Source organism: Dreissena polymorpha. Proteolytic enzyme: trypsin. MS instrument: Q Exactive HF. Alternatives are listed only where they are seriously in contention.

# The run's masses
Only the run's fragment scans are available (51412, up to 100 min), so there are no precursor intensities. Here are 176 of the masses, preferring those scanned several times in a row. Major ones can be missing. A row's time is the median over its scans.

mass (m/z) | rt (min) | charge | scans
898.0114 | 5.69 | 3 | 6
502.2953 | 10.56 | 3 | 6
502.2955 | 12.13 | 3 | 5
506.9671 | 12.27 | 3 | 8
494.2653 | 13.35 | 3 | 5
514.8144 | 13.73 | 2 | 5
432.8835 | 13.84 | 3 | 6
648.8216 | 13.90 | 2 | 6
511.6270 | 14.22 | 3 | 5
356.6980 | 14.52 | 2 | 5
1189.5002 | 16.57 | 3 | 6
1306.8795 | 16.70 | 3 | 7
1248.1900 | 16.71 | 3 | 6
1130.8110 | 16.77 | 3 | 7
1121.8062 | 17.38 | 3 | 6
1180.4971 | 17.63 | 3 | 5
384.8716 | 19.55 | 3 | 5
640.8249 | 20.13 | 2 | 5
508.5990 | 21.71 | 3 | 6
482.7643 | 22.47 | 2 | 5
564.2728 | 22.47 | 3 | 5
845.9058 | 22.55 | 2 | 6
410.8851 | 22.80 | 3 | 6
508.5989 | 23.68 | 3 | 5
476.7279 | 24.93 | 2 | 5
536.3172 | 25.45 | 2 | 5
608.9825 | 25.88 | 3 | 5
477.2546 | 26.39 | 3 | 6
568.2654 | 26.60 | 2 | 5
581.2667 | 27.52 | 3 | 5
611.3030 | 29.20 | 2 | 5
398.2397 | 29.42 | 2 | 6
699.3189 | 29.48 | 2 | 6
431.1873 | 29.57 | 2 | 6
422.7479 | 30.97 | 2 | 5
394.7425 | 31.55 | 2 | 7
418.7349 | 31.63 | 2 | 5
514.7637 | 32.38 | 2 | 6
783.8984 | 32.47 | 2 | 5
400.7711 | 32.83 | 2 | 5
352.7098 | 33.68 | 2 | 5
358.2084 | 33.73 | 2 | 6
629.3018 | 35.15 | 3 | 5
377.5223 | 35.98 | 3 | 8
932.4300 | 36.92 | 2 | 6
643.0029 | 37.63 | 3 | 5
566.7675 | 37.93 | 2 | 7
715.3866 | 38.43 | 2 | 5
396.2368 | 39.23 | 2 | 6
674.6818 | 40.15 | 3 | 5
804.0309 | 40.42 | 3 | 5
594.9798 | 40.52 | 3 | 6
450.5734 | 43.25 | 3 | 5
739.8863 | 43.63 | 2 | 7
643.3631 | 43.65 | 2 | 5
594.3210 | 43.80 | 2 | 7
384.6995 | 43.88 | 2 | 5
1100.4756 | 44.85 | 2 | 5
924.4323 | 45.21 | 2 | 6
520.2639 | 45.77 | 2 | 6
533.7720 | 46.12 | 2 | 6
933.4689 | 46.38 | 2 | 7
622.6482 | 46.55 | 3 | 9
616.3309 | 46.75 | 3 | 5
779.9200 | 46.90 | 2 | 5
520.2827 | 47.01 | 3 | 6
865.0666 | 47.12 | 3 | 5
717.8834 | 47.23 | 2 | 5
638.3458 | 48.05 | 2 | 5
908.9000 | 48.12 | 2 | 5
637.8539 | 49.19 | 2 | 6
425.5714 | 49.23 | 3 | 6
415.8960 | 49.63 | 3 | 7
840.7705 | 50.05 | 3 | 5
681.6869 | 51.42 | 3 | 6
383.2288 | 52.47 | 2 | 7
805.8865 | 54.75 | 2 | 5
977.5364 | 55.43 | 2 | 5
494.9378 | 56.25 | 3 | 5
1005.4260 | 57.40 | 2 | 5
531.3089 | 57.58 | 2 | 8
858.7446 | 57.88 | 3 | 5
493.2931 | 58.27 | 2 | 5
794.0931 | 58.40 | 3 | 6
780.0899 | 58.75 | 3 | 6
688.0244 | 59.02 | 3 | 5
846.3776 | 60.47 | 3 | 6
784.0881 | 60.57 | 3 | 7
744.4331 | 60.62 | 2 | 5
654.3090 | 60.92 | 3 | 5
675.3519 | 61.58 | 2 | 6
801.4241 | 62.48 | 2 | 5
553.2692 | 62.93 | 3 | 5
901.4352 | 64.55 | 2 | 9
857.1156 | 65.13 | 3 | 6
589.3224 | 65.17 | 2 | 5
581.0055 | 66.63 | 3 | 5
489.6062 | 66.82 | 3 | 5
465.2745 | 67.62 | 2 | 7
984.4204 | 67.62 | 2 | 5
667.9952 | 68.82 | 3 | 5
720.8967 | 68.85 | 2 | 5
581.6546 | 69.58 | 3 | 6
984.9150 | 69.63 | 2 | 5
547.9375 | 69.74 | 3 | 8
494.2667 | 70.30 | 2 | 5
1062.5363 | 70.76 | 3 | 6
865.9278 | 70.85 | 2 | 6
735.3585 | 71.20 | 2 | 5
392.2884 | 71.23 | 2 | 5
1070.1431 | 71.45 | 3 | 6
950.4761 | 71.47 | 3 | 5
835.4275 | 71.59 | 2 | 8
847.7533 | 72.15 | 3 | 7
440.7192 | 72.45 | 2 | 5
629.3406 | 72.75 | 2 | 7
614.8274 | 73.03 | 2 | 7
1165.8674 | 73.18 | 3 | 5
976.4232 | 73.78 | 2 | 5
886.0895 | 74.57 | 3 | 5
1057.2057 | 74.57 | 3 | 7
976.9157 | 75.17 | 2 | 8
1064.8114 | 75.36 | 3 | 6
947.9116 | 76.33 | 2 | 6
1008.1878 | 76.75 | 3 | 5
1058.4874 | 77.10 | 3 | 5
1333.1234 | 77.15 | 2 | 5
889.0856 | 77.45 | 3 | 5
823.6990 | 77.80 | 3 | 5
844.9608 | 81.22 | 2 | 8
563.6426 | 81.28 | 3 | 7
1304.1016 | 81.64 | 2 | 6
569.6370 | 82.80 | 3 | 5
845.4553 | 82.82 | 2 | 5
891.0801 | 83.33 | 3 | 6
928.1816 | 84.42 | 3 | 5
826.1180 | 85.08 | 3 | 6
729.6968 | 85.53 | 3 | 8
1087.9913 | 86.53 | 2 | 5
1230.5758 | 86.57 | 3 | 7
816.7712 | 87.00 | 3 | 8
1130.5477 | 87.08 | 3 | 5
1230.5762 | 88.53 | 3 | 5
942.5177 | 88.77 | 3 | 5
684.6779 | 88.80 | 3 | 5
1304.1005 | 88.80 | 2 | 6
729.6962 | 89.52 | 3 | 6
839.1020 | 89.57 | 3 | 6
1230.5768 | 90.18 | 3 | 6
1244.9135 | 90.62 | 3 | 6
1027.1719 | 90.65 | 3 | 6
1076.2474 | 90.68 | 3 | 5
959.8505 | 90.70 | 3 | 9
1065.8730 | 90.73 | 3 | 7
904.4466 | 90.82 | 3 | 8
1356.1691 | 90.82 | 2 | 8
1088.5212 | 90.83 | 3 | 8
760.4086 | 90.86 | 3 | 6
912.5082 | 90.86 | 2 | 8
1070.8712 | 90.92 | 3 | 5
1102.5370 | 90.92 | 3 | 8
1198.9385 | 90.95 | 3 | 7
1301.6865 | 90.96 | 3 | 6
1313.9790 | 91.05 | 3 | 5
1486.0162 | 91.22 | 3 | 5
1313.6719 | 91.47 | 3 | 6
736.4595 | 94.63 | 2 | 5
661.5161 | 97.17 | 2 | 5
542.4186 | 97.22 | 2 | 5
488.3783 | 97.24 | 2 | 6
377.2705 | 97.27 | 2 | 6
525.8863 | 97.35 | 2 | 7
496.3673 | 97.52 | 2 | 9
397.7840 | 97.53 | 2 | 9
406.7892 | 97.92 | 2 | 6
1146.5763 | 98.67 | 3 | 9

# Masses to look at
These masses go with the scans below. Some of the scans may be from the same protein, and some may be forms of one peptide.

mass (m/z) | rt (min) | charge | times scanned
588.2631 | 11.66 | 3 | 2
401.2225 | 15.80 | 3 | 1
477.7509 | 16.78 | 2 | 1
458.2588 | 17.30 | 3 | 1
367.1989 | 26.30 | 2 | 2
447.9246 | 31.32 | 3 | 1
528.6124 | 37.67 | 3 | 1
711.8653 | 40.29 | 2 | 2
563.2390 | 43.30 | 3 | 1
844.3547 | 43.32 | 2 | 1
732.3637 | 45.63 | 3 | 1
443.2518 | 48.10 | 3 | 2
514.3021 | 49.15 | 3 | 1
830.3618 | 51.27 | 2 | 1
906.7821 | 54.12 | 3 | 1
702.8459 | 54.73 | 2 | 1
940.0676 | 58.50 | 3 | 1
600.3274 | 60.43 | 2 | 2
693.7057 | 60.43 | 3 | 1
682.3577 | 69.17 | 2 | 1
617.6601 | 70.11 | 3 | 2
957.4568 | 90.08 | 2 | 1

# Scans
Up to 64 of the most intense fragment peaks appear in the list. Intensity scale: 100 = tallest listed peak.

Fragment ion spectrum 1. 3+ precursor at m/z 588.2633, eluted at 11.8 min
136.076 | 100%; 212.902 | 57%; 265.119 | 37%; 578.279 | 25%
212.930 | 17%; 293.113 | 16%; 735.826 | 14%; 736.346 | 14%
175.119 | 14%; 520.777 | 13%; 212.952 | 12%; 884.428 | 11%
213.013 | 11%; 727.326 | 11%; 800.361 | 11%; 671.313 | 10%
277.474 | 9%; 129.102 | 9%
Peptide call: YEEADDRGNVSHQSR
Estimated confidence: firm
Also possible: none close
Source protein: PDZ and LIM domain protein Zasp (DPMN_030916, A0A9D4RGT9)
Annotated peaks:
imm. Y: 136.076
y1: 175.119
a2: 265.119
b2: 293.113
y9 2+: 520.777
y10 2+: 578.279
y12 2+: 671.313
y13-NH3 2+: 727.326
y13 2+: 735.826
y14 2+: 800.361
y8: 884.428

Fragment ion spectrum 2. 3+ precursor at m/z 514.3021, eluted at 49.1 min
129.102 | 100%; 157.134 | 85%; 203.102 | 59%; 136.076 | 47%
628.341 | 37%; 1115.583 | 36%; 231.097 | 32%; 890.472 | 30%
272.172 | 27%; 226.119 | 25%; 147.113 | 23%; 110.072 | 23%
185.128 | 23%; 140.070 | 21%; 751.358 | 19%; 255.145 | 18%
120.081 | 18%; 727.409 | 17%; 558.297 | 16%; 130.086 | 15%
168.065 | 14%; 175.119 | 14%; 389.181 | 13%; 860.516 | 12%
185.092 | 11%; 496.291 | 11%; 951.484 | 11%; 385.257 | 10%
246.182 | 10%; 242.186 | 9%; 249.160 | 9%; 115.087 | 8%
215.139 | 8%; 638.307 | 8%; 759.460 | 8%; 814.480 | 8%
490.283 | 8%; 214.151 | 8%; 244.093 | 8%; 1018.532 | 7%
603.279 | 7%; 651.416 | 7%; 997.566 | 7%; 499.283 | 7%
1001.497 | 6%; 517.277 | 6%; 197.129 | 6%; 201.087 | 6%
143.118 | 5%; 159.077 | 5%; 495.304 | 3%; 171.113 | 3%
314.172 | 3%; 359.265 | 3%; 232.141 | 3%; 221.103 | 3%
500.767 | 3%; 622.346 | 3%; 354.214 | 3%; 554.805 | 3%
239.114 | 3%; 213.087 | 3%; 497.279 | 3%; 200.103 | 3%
Peptide call: AIIKPQYVDQIPR
Estimated confidence: firm
Also possible: none close
Source protein: ATP-binding cassette sub-family E member 1 (DPMN_111831, A0A9D4KFP3)
Annotated peaks:
imm. Y: 136.076
a2: 157.134
y1: 175.119
b2: 185.128
int(PQ): 226.119
int(IK): 242.186
int(DQ): 244.093
y2-NH3: 255.145
y2: 272.172
int(KPQ): 354.214
y3: 385.257
int(PQY): 389.181
y4-H2O: 495.304
y4-NH3: 496.291
y8-H2O 2+: 500.767
int(KPQY): 517.277
y9 2+: 558.297
int(PQYVD): 603.279
y10 2+: 622.346
y5: 628.341
b6: 651.416
y6: 727.409
b7: 814.480
y7: 890.472
y8-NH3: 1001.497
y8: 1018.532
y9: 1115.583

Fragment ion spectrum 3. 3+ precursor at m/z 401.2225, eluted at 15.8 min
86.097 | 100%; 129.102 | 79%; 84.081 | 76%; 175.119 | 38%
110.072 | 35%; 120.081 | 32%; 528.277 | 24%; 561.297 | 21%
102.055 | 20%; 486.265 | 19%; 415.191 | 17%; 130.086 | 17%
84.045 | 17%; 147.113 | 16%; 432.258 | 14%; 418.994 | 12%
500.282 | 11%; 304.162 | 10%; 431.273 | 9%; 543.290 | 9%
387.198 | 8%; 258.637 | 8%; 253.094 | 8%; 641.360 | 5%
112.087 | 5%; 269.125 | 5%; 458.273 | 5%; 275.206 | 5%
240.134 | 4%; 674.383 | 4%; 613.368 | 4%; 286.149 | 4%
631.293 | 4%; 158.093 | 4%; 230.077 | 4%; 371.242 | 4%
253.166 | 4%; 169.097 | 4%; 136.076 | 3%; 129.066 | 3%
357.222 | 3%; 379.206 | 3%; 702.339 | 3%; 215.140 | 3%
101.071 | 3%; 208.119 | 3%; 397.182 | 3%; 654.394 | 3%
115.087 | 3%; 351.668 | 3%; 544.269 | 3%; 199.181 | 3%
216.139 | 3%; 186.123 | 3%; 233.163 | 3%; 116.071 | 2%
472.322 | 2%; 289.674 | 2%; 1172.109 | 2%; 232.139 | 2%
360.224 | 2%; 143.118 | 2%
Peptide call: ERELLEKER
Estimated confidence: firm
Also possible: none close
Source protein: Uncharacterized protein (DPMN_025240, A0A9D4RBN7)
Annotated peaks:
imm. E-H2O: 84.045
imm. K-NH3: 84.081
imm. L/I: 86.097
a1: 102.055
imm. R-NH3: 112.087
y1-NH3: 158.093
y1: 175.119
y3-NH3 2+: 208.119
b2-NH3: 269.125
b2: 286.149
y2: 304.162
a3: 387.198
b3-H2O: 397.182
b3: 415.191
y3: 432.258
a4: 500.282
b4: 528.277
y4-H2O: 543.290
y4-NH3: 544.269
y4: 561.297
a5: 613.368
b5: 641.360
y5: 674.383

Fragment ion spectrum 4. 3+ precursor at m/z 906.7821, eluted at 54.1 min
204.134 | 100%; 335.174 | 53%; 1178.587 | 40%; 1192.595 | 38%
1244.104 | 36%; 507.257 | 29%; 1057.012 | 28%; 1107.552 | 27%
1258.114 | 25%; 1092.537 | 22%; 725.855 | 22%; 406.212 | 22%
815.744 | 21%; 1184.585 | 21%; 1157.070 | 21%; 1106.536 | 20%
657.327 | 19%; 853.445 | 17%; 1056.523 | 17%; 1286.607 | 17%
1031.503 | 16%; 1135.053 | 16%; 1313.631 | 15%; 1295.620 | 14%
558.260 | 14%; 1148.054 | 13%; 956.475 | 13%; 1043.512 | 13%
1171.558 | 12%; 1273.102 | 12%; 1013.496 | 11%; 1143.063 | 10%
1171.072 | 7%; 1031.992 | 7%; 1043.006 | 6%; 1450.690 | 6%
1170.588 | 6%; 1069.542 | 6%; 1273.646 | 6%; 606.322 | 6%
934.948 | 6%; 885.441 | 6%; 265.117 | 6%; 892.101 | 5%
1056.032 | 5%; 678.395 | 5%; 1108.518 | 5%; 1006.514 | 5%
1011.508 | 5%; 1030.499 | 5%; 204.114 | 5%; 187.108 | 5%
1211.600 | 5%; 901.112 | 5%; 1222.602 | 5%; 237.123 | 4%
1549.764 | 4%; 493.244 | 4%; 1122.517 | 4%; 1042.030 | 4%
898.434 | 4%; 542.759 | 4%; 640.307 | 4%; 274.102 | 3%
Peptide call: TGDAGRVPVC[Carbamidomethyl]ASC[Carbamidomethyl]GGPIRGPFVTAMGK
Estimated confidence: firm
Also possible: none close
Source protein: PDZ and LIM domain protein Zasp (DPMN_030916, A0A9D4RGT9)
Annotated peaks:
y2-NH3: 187.108
y2: 204.134
b3: 274.102
y3: 335.174
y4: 406.212
y5: 507.257
b11 2+: 542.759
b6: 558.260
y6: 606.322
b7-NH3: 640.307
b7: 657.327
y24 3+: 815.744
b9: 853.445
precursor-NH3 3+: 901.112
b19 2+: 934.948
b10: 1013.496
y20 2+: 1031.503
b21 2+: 1057.012
b22 2+: 1106.536
b23-H2O 2+: 1148.054
b23 2+: 1157.070
b12: 1171.558
y23-H2O 2+: 1178.587
b24 2+: 1192.595
b25 2+: 1258.114
b26 2+: 1286.607
Probable co-eluting peptide: TYVHEDIYDEFVKR, charge 2, m/z 907.44; its peaks: b2 265.117, y5 678.395, y9 1184.585, y10 1313.631, y11 1450.690, y12 1549.764

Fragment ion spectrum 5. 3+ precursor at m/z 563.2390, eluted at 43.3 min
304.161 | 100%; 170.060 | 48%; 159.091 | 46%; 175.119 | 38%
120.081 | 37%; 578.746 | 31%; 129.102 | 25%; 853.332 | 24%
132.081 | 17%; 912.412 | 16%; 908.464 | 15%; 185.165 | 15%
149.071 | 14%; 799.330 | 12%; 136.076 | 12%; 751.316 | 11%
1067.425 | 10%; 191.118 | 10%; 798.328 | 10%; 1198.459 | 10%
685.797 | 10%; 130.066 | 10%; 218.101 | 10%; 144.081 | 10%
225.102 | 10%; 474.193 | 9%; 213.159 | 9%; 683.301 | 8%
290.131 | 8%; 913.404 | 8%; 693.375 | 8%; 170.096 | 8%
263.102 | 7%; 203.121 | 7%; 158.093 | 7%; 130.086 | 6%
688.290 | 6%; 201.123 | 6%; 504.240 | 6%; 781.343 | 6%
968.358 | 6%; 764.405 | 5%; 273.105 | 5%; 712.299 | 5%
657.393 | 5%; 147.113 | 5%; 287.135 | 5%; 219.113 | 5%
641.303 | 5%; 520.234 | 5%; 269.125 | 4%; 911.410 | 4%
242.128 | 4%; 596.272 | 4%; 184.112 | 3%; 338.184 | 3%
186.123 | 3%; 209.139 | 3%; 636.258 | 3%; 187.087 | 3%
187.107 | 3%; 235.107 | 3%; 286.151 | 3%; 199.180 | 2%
Peptide call: WMVDSRDDYTDER
Estimated confidence: firm
Also possible: none close
Source protein: Succinate dehydrogenase [ubiquinone] iron-sulfur subunit, mitochondrial (DPMN_124049, A0A9D4JRV0)
Annotated peaks:
imm. Y: 136.076
y1-NH3: 158.093
imm. W: 159.091
y1: 175.119
y2-H2O: 286.151
y2-NH3: 287.135
a2: 290.131
y2: 304.161
int(DSRD): 474.193
y4: 520.234
y9 2+: 578.746
y10 2+: 636.258
y5: 683.301
y11 2+: 685.797
y12 2+: 751.316
y6: 798.328

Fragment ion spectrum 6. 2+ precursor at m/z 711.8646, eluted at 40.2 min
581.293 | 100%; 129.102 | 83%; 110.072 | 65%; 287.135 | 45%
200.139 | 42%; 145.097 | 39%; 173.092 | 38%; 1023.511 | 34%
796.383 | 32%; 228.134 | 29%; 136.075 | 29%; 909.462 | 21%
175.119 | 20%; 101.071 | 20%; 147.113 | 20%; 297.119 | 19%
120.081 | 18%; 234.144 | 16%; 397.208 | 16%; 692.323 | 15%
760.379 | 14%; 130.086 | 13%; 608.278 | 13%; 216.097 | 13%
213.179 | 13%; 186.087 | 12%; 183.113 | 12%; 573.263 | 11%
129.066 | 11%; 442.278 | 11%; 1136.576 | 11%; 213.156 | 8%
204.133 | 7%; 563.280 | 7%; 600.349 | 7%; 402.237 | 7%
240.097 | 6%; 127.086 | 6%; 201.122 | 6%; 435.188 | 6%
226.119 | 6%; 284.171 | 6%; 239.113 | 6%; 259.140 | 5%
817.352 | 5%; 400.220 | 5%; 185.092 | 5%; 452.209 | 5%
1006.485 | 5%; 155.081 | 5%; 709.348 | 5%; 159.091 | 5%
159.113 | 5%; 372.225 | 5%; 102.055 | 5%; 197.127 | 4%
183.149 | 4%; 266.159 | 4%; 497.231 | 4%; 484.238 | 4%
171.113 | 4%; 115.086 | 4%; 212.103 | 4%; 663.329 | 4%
Peptide call: TANINLSQPSYSK
Estimated confidence: firm
Also possible: none close
Source protein: PDZ and LIM domain protein Zasp (DPMN_030916, A0A9D4RGT9)
Annotated peaks:
imm. Q: 101.071
y1-H2O: 129.102
y1-NH3: 130.086
imm. Y: 136.075
a2: 145.097
y1: 147.113
b2-H2O: 155.081
b2: 173.092
int(LS-H2O): 183.113
int(PS): 185.092
int(AN): 186.087
int(NI-CO): 200.139
int(LS): 201.122
int(SQ): 216.097
int(QP): 226.119
int(NI): 228.134
y2: 234.144
a3: 259.140
b3: 287.135
a4: 372.225
y3: 397.208
b4: 400.220
int(PSYS): 435.188
y4: 484.238
b5-NH3: 497.231
y5-H2O: 563.280
y5: 581.293
y6-NH3: 692.323
y6: 709.348
y7: 796.383
y8: 909.462
y9-NH3: 1006.485
y9: 1023.511

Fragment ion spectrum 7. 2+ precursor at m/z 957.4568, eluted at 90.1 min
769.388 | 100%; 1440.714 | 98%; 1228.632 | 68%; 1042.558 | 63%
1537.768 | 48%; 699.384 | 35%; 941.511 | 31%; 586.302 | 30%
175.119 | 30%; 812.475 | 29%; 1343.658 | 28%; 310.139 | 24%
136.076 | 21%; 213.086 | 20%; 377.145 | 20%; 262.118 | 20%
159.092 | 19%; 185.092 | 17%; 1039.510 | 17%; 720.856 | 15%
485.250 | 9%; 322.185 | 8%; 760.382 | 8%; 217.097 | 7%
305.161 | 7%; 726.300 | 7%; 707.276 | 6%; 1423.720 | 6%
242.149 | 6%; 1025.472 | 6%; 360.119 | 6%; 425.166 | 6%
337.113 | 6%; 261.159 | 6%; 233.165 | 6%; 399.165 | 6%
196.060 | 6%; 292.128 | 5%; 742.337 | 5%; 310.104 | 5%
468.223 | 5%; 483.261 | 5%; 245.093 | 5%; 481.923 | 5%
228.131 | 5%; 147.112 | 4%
Peptide call: FNDPPDWTEILTYFR
Estimated confidence: firm
Also possible: none close
Source protein: ATP-binding cassette sub-family E member 1 (DPMN_111831, A0A9D4KFP3)
Annotated peaks:
imm. Y: 136.076
imm. W: 159.092
y1: 175.119
int(DP-CO): 185.092
int(DP): 213.086
b2-NH3: 245.093
b2: 262.118
y2-NH3: 305.161
int(DPP): 310.139
y2: 322.185
b3-NH3: 360.119
b3: 377.145
int(PDW): 399.165
int(DPPD): 425.166
y3-NH3: 468.223
y3: 485.250
y4: 586.302
y5: 699.384
y11 2+: 720.856
int(PDWTEI): 742.337
y12-H2O 2+: 760.382
y12 2+: 769.388
y6: 812.475
y7: 941.511
y8: 1042.558
y9: 1228.632
y10: 1343.658
y11: 1440.714
y12: 1537.768

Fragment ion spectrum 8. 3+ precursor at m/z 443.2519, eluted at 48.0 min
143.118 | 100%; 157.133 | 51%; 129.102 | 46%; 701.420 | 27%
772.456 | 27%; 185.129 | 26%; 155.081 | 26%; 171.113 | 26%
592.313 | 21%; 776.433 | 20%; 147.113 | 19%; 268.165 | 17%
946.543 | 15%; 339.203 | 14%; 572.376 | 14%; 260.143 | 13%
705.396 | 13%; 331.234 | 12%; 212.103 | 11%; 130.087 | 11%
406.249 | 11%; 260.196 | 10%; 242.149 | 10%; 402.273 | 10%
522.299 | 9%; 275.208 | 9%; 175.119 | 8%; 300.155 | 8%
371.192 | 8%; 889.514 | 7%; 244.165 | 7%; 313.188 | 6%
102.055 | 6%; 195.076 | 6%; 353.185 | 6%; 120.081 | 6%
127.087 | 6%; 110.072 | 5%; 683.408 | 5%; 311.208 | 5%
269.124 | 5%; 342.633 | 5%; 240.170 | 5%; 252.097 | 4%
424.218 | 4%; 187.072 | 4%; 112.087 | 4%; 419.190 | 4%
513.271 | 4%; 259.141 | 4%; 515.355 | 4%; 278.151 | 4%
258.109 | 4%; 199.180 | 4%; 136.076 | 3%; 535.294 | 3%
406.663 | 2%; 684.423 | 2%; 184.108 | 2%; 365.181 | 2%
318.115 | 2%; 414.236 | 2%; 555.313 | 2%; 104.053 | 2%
Peptide call: GLNPGLAIGEMKK
Estimated confidence: firm
Also possible: none close
Source protein: Succinate dehydrogenase [ubiquinone] iron-sulfur subunit, mitochondrial (DPMN_124049, A0A9D4JRV0)
Annotated peaks:
imm. E: 102.055
imm. M: 104.053
y1-H2O: 129.102
y1-NH3: 130.087
a2: 143.118
y1: 147.113
b2: 171.113
int(GLA): 242.149
y4-H2O 2+: 259.141
int(PGL): 268.165
int(NPG): 269.124
y2: 275.208
int(IGE): 300.155
int(PGLA): 339.203
b4-NH3: 365.181
int(AIGE): 371.192
y3: 406.249
y10 2+: 522.299
y4: 535.294
y5: 592.313
y6: 705.396
y7: 776.433
y8: 889.514
y9: 946.543

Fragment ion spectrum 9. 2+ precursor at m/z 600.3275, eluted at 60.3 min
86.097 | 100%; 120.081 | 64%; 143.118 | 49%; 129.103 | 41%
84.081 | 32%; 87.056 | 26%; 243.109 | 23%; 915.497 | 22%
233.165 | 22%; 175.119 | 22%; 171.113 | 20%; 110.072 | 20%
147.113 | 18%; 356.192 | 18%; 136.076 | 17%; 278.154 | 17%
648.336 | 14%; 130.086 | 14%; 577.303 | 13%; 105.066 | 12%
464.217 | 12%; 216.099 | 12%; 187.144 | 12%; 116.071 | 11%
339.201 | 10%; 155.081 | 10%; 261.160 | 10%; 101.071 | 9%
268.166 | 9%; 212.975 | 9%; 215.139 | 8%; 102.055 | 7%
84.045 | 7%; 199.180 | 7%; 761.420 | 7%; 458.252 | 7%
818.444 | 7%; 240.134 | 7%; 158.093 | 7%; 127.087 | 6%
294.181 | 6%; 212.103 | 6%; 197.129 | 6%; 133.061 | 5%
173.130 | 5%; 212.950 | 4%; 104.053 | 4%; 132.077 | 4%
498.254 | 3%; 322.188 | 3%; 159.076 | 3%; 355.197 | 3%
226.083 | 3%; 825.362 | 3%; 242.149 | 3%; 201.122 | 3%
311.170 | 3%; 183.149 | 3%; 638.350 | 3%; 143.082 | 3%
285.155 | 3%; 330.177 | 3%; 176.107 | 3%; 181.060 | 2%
Compared with scan 8, the neutral mass is about 128.09 Da lighter. The peaks in common include scan 8's b2 and y1. Moved by the same mass: that scan's y3 to 278.154 (y2 here), y5 to 464.217 (y4 here), y6 to 577.303 (y5 here), y7 to 648.336 (y6 here), y8 to 761.420 (y7 here).
Peptide call: GLNPGLAIGEMK
Estimated confidence: firm
Also possible: none close
Source protein: Succinate dehydrogenase [ubiquinone] iron-sulfur subunit, mitochondrial (DPMN_124049, A0A9D4JRV0)
Annotated peaks:
imm. E-H2O: 84.045
imm. K-NH3: 84.081
imm. L/I: 86.097
imm. N: 87.056
imm. E: 102.055
imm. M: 104.053
y1-H2O: 129.103
y1-NH3: 130.086
a2: 143.118
y1: 147.113
b2: 171.113
int(GLA): 242.149
int(PGL): 268.166
y2: 278.154
b3: 285.155
int(PGLA): 339.201
y9 2+: 458.252
y4: 464.217
y5: 577.303
y6: 648.336
y7: 761.420
y8: 818.444
y9: 915.497

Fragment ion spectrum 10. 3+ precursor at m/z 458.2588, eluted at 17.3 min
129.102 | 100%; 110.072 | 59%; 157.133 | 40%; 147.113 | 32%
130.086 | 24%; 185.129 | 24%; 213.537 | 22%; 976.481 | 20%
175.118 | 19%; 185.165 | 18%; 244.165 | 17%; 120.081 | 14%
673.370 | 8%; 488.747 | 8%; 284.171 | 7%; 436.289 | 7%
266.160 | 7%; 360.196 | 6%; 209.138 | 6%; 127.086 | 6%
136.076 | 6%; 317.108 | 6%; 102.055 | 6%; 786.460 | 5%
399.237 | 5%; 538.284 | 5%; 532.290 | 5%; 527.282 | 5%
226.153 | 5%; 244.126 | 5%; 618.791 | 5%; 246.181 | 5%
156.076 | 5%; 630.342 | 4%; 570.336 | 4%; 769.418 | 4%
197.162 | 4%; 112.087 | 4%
Peptide call: IAIVSNDKC[Carbamidomethyl]KPK
Estimated confidence: firm
Also possible: none close
Source protein: ATP-binding cassette sub-family E member 1 (DPMN_111831, A0A9D4KFP3)
Annotated peaks:
y1-H2O: 129.102
y1-NH3: 130.086
y1: 147.113
a2: 157.133
b2: 185.129
y2-H2O: 226.153
y2: 244.165
int(SND): 317.108
y8 2+: 488.747
y4: 532.290
y9 2+: 538.284
y11 2+: 630.342
y8: 976.481

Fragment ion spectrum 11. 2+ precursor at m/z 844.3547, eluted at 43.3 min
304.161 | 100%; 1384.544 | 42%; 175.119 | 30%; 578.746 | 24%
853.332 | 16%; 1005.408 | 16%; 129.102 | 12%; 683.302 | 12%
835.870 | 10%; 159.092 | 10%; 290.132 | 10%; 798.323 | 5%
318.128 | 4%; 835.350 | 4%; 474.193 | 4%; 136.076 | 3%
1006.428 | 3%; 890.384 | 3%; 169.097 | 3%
Same neutral mass as scan 5, in a different charge state and at about the same time. Recurring here: that scan's y1, y2, y5, y6 and y9 2+.
Peptide call: WMVDSRDDYTDER
Estimated confidence: firm
Also possible: none close
Source protein: Succinate dehydrogenase [ubiquinone] iron-sulfur subunit, mitochondrial (DPMN_124049, A0A9D4JRV0)
Annotated peaks:
imm. Y: 136.076
imm. W: 159.092
y1: 175.119
a2: 290.132
y2: 304.161
b2: 318.128
int(DSRD): 474.193
y9 2+: 578.746
y5: 683.302
y6: 798.323
precursor-H2O 2+: 835.350
b7: 890.384
b8: 1005.408
b11: 1384.544

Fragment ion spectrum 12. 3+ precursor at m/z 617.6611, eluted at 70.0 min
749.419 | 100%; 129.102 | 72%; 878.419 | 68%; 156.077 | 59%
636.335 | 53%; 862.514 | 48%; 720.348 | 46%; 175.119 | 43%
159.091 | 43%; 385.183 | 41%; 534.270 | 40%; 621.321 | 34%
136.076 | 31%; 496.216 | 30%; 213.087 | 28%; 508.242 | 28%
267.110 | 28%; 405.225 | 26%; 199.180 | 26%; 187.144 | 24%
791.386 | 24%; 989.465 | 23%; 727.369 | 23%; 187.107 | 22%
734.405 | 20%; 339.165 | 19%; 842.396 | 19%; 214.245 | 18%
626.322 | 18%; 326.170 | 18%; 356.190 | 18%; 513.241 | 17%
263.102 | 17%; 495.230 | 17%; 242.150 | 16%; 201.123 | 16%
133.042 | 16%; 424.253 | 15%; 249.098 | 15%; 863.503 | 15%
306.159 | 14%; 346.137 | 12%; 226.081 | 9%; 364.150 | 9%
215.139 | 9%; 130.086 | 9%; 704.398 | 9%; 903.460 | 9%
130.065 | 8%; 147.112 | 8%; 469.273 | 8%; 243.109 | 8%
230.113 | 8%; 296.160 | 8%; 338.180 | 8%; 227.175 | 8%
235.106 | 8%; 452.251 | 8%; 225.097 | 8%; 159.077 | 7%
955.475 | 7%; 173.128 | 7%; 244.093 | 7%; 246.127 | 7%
Peptide call: KPPTPDIIFDTLQTQH
Estimated confidence: firm
Also possible: none close
Source protein: NADH dehydrogenase [ubiquinone] 1 alpha subcomplex subunit 9, mitochondrial (DPMN_015307, A0A9D4N7I3)
Annotated peaks:
y1: 156.077
y2-NH3: 267.110
int(PPT): 296.160
int(PDI): 326.170
int(FDT-H2O): 346.137
int(FDT): 364.150
y3: 385.183
b4: 424.253
y8 2+: 495.230
y4-NH3: 496.216
int(PPTPD): 508.242
y4: 513.241
int(PPTPDI): 621.321
y5: 626.322
b6: 636.335
y6: 727.369
b7: 749.419
y7: 842.396
b8: 862.514
y8: 989.465

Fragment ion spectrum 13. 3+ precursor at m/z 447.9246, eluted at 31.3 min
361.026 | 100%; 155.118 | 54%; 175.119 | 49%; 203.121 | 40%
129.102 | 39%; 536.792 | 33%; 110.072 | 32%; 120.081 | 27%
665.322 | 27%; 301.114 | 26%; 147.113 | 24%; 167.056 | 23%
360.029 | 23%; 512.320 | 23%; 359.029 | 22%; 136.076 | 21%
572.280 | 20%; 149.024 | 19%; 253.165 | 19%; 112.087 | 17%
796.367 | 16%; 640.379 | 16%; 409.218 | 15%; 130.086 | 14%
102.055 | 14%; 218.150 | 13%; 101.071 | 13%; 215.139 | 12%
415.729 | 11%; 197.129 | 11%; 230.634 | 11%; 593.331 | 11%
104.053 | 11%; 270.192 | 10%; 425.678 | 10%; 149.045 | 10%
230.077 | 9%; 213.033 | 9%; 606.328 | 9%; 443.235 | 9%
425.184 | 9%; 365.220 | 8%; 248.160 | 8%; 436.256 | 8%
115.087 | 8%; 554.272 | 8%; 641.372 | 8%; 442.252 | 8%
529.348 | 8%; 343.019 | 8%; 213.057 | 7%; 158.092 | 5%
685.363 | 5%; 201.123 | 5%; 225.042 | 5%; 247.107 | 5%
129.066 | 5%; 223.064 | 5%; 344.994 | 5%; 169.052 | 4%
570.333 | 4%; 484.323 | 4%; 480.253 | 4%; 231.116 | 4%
Peptide call: LRLEQIERER
Estimated confidence: firm
Also possible: none close
Source protein: Uncharacterized protein (DPMN_025240, A0A9D4RBN7)
Annotated peaks:
imm. Q: 101.071
imm. E: 102.055
imm. R-NH3: 112.087
y1-NH3: 158.092
y1: 175.119
y3 2+: 230.634
b2-NH3: 253.165
b2: 270.192
y6 2+: 415.729
precursor-NH3 3+: 442.252
y3-NH3: 443.235
y7 2+: 480.253
a4: 484.323
b4: 512.320
y8 2+: 536.792
y4-NH3: 572.280
y9-NH3 2+: 606.328
b5: 640.379
y5-NH3: 685.363

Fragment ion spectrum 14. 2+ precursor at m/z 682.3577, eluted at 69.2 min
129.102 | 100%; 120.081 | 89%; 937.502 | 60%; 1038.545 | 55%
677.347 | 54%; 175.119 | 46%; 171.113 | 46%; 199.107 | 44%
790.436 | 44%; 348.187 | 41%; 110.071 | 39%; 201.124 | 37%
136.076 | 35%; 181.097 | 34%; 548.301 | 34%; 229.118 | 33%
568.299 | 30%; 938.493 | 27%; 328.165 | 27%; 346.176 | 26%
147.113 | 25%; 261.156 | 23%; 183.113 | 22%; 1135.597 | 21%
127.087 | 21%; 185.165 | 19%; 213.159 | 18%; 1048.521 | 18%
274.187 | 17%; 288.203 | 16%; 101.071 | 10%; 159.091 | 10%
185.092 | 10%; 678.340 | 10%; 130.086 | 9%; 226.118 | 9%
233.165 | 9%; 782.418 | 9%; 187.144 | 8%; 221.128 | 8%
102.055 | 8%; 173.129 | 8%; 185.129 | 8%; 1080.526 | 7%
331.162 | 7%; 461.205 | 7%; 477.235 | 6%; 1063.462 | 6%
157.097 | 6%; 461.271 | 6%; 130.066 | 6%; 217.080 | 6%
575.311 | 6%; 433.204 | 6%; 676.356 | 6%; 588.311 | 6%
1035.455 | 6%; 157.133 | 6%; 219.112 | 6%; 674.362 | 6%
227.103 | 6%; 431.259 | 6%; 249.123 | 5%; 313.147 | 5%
Peptide call: IDPTFIESISNK
Estimated confidence: firm
Also possible: none close
Source protein: Novel STAND NTPase 3 domain-containing protein (DPMN_129878, A0A9D4K0Y2)
Annotated peaks:
imm. E: 102.055
imm. F: 120.081
y1-H2O: 129.102
y1-NH3: 130.086
y1: 147.113
int(PT-CO): 171.113
int(PT-H2O): 181.097
int(PT): 199.107
a2: 201.124
int(ES): 217.080
int(TF-CO): 221.128
b2: 229.118
int(TF): 249.123
y2: 261.156
int(PTF-H2O): 328.165
y3-NH3: 331.162
int(PTF): 346.176
y3: 348.187
int(DPTF): 461.205
y4: 461.271
int(FIES): 477.235
y5: 548.301
y10 2+: 568.299
y6: 677.347
y7: 790.436
y8: 937.502
y9: 1038.545
y10: 1135.597

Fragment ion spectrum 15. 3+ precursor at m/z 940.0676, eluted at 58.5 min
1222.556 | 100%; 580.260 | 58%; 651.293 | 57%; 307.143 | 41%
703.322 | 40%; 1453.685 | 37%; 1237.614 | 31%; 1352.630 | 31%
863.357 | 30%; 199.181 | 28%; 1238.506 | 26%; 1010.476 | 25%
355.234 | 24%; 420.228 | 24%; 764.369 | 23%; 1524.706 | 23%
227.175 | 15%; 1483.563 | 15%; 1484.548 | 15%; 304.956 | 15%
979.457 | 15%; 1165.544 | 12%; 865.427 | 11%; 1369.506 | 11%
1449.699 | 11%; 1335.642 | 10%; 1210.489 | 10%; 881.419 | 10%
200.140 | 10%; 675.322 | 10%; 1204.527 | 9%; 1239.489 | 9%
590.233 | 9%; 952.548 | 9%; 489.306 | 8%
Peptide call: SC[Carbamidomethyl]REGIC[Carbamidomethyl]GSC[Carbamidomethyl]AMNIGGENTLAC[Carbamidomethyl]LC[Carbamidomethyl]K
Estimated confidence: firm
Also possible: none close
Source protein: Succinate dehydrogenase [ubiquinone] iron-sulfur subunit, mitochondrial (DPMN_124049, A0A9D4JRV0)
Annotated peaks:
y2: 307.143
y3: 420.228
y4: 580.260
b5: 590.233
y5: 651.293
a6: 675.322
b6: 703.322
y6: 764.369
b7: 863.357
y7: 865.427
y8: 979.457
y10: 1165.544
y11-H2O: 1204.527
y11: 1222.556
y12: 1335.642
b12: 1369.506
y13: 1449.699
b13: 1483.563

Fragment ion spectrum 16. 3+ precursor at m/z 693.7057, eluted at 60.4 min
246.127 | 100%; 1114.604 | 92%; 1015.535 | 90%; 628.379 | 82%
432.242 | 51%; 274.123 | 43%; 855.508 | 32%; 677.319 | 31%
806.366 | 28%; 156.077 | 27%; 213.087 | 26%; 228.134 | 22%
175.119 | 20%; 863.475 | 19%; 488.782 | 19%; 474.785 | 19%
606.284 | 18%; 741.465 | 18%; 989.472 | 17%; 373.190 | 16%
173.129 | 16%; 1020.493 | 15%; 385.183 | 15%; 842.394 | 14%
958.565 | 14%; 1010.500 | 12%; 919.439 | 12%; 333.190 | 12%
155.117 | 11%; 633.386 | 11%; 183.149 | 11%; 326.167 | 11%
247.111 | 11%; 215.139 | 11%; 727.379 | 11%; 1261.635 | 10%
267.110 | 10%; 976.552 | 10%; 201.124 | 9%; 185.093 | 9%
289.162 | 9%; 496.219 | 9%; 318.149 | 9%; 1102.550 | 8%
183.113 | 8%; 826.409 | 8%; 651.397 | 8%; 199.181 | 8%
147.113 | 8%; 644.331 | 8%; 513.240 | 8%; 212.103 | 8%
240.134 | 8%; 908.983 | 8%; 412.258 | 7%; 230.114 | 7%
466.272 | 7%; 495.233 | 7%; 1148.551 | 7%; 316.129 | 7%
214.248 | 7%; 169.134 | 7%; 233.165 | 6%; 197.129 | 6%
Peptide call: ARKPPTPDIIFDTLQTQH as its M+1 isotope
Estimated confidence: firm
Also possible: none close
Source protein: NADH dehydrogenase [ubiquinone] 1 alpha subcomplex subunit 9, mitochondrial (DPMN_015307, A0A9D4N7I3)
Annotated peaks:
y1: 156.077
y2-NH3: 267.110
y3: 385.183
b8 2+: 432.242
b9 2+: 488.782
y8 2+: 495.233
y4-NH3: 496.219
y4: 513.240
b6-H2O: 633.386
b6: 651.397
y6: 727.379
y7: 842.394
b8: 863.475
b9-H2O: 958.565
b9: 976.552
y8: 989.472
y9: 1102.550

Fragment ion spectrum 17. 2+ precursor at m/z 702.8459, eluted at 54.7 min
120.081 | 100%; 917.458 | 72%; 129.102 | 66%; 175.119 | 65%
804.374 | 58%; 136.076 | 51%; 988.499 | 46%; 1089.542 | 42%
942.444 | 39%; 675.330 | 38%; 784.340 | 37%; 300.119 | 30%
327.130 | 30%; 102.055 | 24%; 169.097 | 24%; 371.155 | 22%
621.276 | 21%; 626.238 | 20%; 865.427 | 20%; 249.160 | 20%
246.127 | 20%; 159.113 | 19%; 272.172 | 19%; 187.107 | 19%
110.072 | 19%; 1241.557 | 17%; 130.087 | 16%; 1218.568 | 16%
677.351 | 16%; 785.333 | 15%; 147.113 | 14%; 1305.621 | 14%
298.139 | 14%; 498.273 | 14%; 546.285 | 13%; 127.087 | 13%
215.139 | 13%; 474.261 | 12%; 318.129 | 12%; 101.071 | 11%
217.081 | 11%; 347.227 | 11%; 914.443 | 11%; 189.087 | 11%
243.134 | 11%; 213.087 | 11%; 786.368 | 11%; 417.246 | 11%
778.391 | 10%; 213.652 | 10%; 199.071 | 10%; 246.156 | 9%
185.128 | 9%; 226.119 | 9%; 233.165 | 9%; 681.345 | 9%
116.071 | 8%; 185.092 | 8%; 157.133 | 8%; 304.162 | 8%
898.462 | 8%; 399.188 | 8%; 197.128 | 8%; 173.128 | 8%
Peptide call: VSETALEEEIER
Estimated confidence: firm
Also possible: none close
Source protein: ATP-binding cassette sub-family E member 1 (DPMN_111831, A0A9D4KFP3)
Annotated peaks:
imm. E: 102.055
a2: 159.113
b2-H2O: 169.097
y1: 175.119
b2: 187.107
b3-H2O: 298.139
int(SET-H2O): 300.119
y2: 304.162
int(SET): 318.129
b4-H2O: 399.188
y3: 417.246
y4: 546.285
y5: 675.330
y6-H2O: 786.368
y6: 804.374
y7: 917.458
y8: 988.499
y9: 1089.542
y11: 1305.621

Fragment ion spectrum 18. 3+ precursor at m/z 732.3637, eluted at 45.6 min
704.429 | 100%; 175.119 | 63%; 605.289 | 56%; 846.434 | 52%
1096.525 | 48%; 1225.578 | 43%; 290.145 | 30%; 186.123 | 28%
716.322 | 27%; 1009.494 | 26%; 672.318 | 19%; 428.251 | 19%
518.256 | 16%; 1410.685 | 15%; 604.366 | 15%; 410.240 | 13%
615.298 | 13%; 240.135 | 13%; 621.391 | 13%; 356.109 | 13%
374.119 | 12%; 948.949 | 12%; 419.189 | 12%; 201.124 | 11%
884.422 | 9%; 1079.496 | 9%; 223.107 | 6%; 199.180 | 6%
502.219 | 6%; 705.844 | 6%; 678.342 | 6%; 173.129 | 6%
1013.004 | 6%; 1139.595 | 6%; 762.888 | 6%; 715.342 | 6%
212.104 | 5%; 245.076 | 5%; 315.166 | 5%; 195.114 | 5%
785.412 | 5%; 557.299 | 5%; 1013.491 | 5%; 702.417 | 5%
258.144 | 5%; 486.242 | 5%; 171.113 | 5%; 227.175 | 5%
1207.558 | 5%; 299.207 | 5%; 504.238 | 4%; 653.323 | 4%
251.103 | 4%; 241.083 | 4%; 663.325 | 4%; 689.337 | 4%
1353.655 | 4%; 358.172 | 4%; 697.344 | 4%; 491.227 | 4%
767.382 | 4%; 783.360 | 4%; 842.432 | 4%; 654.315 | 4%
Peptide call: GIKEEDIGKESYLQSVEDR
Estimated confidence: firm
Also possible: none close
Source protein: Succinate dehydrogenase [ubiquinone] iron-sulfur subunit, mitochondrial (DPMN_124049, A0A9D4JRV0)
Annotated peaks:
b2: 171.113
y1: 175.119
int(GK): 186.123
int(SY-CO): 223.107
int(KE-H2O): 240.135
int(ED): 245.076
int(SY): 251.103
int(KE): 258.144
y2: 290.145
b3: 299.207
int(GKE): 315.166
int(EED-H2O): 356.109
y6-H2O 2+: 358.172
int(EED): 374.119
b4-H2O: 410.240
y3: 419.189
b4: 428.251
y4: 518.256
b5: 557.299
y5: 605.289
b6-H2O: 654.315
b6: 672.318
y12 2+: 705.844
y6-H2O: 715.342
y6-NH3: 716.322
b7: 785.412
b8: 842.432
y7: 846.434
y15 2+: 884.422
y16 2+: 948.949
y8: 1009.494
y17 2+: 1013.004
y9-NH3: 1079.496
y9: 1096.525
y10-H2O: 1207.558
y10: 1225.578
y11: 1353.655
y12: 1410.685

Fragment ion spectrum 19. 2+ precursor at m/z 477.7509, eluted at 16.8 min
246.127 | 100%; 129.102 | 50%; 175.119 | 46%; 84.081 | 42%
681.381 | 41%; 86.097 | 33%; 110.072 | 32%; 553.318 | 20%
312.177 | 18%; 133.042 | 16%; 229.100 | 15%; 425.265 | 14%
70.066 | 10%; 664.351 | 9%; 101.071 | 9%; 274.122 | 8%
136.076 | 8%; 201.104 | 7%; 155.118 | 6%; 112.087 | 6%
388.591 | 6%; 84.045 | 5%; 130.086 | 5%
Peptide call: C[Carbamidomethyl]IQQLHR
Estimated confidence: firm
Also possible: none close
Source protein: Uncharacterized protein (DPMN_025240, A0A9D4RBN7)
Annotated peaks:
imm. Q-NH3: 84.045
imm. L/I: 86.097
imm. Q: 101.071
imm. H: 110.072
imm. R-NH3: 112.087
a1: 133.042
y1: 175.119
a2: 246.127
b2: 274.122
y2: 312.177
y3: 425.265
y4: 553.318
y5-NH3: 664.351
y5: 681.381

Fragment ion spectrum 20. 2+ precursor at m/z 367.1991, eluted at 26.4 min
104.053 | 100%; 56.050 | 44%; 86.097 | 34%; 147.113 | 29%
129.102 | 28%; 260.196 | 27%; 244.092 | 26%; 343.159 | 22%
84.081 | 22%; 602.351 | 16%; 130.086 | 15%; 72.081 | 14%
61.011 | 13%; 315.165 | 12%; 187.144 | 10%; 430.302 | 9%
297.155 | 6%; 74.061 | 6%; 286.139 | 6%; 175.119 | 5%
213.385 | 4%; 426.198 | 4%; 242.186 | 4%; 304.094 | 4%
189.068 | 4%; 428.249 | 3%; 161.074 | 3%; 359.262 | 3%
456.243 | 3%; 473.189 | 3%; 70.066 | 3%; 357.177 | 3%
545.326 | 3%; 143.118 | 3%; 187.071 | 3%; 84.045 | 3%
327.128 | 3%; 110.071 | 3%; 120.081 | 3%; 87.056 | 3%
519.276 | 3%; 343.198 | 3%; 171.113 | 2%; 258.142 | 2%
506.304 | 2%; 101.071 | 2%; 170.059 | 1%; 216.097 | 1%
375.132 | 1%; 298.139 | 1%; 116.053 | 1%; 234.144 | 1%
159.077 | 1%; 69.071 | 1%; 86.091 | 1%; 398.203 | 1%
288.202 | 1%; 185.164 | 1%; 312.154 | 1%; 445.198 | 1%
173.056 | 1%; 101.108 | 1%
Peptide call: MGDAVIK
Estimated confidence: firm
Also possible: none close
Source protein: PDZ and LIM domain protein Zasp (DPMN_030916, A0A9D4RGT9)
Annotated peaks:
imm. V: 72.081
imm. K-NH3: 84.081
imm. L/I: 86.097
imm. K: 101.108
imm. M: 104.053
y1-H2O: 129.102
y1-NH3: 130.086
int(AV-CO): 143.118
y1: 147.113
int(DA-CO): 159.077
a2: 161.074
int(AV): 171.113
int(GD): 173.056
int(DA): 187.071
b2: 189.068
y2-H2O: 242.186
int(GDA): 244.092
y2: 260.196
int(DAV): 286.139
b3: 304.094
int(GDAV): 343.159
y3: 359.262
b4: 375.132
y4: 430.302
y5: 545.326
y6: 602.351

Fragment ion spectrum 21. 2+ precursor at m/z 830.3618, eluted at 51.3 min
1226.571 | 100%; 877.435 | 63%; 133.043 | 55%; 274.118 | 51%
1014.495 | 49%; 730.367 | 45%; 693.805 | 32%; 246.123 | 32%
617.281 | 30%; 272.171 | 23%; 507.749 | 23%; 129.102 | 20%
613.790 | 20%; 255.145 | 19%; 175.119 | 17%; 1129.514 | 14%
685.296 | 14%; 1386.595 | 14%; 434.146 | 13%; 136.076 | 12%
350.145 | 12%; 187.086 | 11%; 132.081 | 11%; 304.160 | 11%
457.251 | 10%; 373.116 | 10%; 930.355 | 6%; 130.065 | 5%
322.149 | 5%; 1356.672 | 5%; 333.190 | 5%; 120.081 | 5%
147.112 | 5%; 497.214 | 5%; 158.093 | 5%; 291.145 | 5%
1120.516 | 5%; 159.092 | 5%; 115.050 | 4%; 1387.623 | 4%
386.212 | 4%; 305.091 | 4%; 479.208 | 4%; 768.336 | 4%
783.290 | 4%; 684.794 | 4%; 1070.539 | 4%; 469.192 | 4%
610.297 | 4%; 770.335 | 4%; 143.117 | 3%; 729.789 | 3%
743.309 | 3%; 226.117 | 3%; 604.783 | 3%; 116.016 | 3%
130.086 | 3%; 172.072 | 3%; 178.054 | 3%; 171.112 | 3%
Peptide call: SWC[Carbamidomethyl]PDHFIC[Carbamidomethyl]ANPR
Estimated confidence: firm
Also possible: none close
Source protein: PDZ and LIM domain protein Zasp (DPMN_030916, A0A9D4RGT9)
Annotated peaks:
imm. F: 120.081
imm. C(cam): 133.043
y1-NH3: 158.093
imm. W: 159.092
y1: 175.119
a2: 246.123
y2-NH3: 255.145
y2: 272.171
b2: 274.118
int(PDH): 350.145
int(C[Carbamidomethyl]PD): 373.116
y3: 386.212
b3: 434.146
y4: 457.251
int(PDHF): 497.214
y8 2+: 507.749
y10-H2O 2+: 604.783
int(PDHFI): 610.297
y10 2+: 613.790
y5: 617.281
y11-H2O 2+: 684.794
y11-NH3 2+: 685.296
y11 2+: 693.805
y6: 730.367
b12 2+: 743.309
b6: 783.290
y7: 877.435
b7: 930.355
y8: 1014.495
y9: 1129.514
y10: 1226.571
y11: 1386.595

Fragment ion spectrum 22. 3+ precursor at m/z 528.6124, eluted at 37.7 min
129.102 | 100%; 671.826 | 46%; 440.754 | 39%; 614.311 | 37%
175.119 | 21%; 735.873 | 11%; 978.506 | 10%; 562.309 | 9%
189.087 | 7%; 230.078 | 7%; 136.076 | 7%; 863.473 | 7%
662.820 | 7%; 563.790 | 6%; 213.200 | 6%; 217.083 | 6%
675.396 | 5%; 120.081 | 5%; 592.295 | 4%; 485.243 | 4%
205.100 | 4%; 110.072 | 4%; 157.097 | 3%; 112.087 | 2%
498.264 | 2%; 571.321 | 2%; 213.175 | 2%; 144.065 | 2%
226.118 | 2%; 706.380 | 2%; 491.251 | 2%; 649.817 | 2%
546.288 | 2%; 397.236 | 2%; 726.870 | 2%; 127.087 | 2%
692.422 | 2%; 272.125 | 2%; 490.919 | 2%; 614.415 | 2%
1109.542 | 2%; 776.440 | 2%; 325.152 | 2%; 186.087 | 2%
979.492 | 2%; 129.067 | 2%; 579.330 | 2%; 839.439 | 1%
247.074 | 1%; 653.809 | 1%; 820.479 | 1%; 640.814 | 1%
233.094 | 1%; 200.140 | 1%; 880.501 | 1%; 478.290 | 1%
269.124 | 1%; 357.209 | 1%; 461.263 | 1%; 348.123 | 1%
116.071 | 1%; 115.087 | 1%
Peptide call: IKDTMDSTLTFRR
Estimated confidence: firm
Also possible: none close
Source protein: Succinate dehydrogenase [ubiquinone] iron-sulfur subunit, mitochondrial (DPMN_124049, A0A9D4JRV0)
Annotated peaks:
imm. R-NH3: 112.087
imm. F: 120.081
y1: 175.119
int(ST): 189.087
int(TM-CO): 205.100
int(DT): 217.083
int(TM): 233.094
int(MD): 247.074
int(DTM): 348.123
b3: 357.209
y6 2+: 397.236
y7 2+: 440.754
y3-NH3: 461.263
y3: 478.290
y12 3+: 490.919
y12 3+ isotope: 491.251
y8 2+: 498.264
y4-NH3: 562.309
y9 2+: 563.790
y4: 579.330
y10 2+: 614.311
y11-H2O 2+: 662.820
y11 2+: 671.826
y5-NH3: 675.396
y5: 692.422
y12-H2O 2+: 726.870
y12 2+: 735.873
y6-NH3: 776.440
y7-NH3: 863.473
y7: 880.501
y8-NH3: 978.506
y9-NH3: 1109.542

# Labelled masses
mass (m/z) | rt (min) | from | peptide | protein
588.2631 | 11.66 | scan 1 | YEEADDRGNVSHQSR | PDZ and LIM domain protein Zasp (A0A9D4RGT9)
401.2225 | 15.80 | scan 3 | ERELLEKER | Uncharacterized protein (A0A9D4RBN7)
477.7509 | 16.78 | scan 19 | C[Carbamidomethyl]IQQLHR | Uncharacterized protein (A0A9D4RBN7)
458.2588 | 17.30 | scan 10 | IAIVSNDKC[Carbamidomethyl]KPK | ATP-binding cassette sub-family E member 1 (A0A9D4KFP3)
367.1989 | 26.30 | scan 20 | MGDAVIK | PDZ and LIM domain protein Zasp (A0A9D4RGT9)
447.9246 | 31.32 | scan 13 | LRLEQIERER | Uncharacterized protein (A0A9D4RBN7)
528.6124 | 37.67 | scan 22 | IKDTMDSTLTFRR | Succinate dehydrogenase [ubiquinone] iron-sulfur subunit, mitochondrial (A0A9D4JRV0)
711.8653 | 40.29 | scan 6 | TANINLSQPSYSK | PDZ and LIM domain protein Zasp (A0A9D4RGT9)
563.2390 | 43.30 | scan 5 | WMVDSRDDYTDER | Succinate dehydrogenase [ubiquinone] iron-sulfur subunit, mitochondrial (A0A9D4JRV0)
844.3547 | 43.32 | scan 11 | WMVDSRDDYTDER | Succinate dehydrogenase [ubiquinone] iron-sulfur subunit, mitochondrial (A0A9D4JRV0)
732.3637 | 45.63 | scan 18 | GIKEEDIGKESYLQSVEDR | Succinate dehydrogenase [ubiquinone] iron-sulfur subunit, mitochondrial (A0A9D4JRV0)
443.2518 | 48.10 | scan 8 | GLNPGLAIGEMKK | Succinate dehydrogenase [ubiquinone] iron-sulfur subunit, mitochondrial (A0A9D4JRV0)
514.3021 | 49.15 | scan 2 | AIIKPQYVDQIPR | ATP-binding cassette sub-family E member 1 (A0A9D4KFP3)
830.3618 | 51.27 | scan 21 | SWC[Carbamidomethyl]PDHFIC[Carbamidomethyl]ANPR | PDZ and LIM domain protein Zasp (A0A9D4RGT9)
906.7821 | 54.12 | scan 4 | TGDAGRVPVC[Carbamidomethyl]ASC[Carbamidomethyl]GGPIRGPFVTAMGK | PDZ and LIM domain protein Zasp (A0A9D4RGT9)
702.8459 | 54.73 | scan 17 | VSETALEEEIER | ATP-binding cassette sub-family E member 1 (A0A9D4KFP3)
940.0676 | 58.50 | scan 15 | SC[Carbamidomethyl]REGIC[Carbamidomethyl]GSC[Carbamidomethyl]AMNIGGENTLAC[Carbamidomethyl]LC[Carbamidomethyl]K | Succinate dehydrogenase [ubiquinone] iron-sulfur subunit, mitochondrial (A0A9D4JRV0)
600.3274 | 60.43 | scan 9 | GLNPGLAIGEMK | Succinate dehydrogenase [ubiquinone] iron-sulfur subunit, mitochondrial (A0A9D4JRV0)
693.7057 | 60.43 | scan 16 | ARKPPTPDIIFDTLQTQH as its M+1 isotope | NADH dehydrogenase [ubiquinone] 1 alpha subcomplex subunit 9, mitochondrial (A0A9D4N7I3)
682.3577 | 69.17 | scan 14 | IDPTFIESISNK | Novel STAND NTPase 3 domain-containing protein (A0A9D4K0Y2)
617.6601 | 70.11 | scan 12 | KPPTPDIIFDTLQTQH | NADH dehydrogenase [ubiquinone] 1 alpha subcomplex subunit 9, mitochondrial (A0A9D4N7I3)
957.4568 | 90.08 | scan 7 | FNDPPDWTEILTYFR | ATP-binding cassette sub-family E member 1 (A0A9D4KFP3)

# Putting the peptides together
- Scans 1, 4, 6, 20 and 21: 5 peptides of PDZ and LIM domain protein Zasp (DPMN_030916, A0A9D4RGT9). These scans cover residues 152-179 and 278-324 of its 468 residues.
- Scans 2, 7, 10 and 17: 4 peptides of ATP-binding cassette sub-family E member 1 (DPMN_111831, A0A9D4KFP3). These scans cover residues 18-29, 144-158, 176-188 and 343-354 of its 620 residues.
- Scans 3, 13 and 19: 3 peptides of Uncharacterized protein (DPMN_025240, A0A9D4RBN7). These scans cover residues 412-418, 704-712 and 721-730 of its 1111 residues.
- Scans 5, 8, 9, 11, 15, 18 and 22: 6 peptides of Succinate dehydrogenase [ubiquinone] iron-sulfur subunit, mitochondrial (DPMN_124049, A0A9D4JRV0). These scans cover residues 76-113, 157-175, 216-228 and 254-266 of its 286 residues.
- Scans 12 and 16: 2 peptides of NADH dehydrogenase [ubiquinone] 1 alpha subcomplex subunit 9, mitochondrial (DPMN_015307, A0A9D4N7I3). These scans cover residues 381-398 of its 398 residues.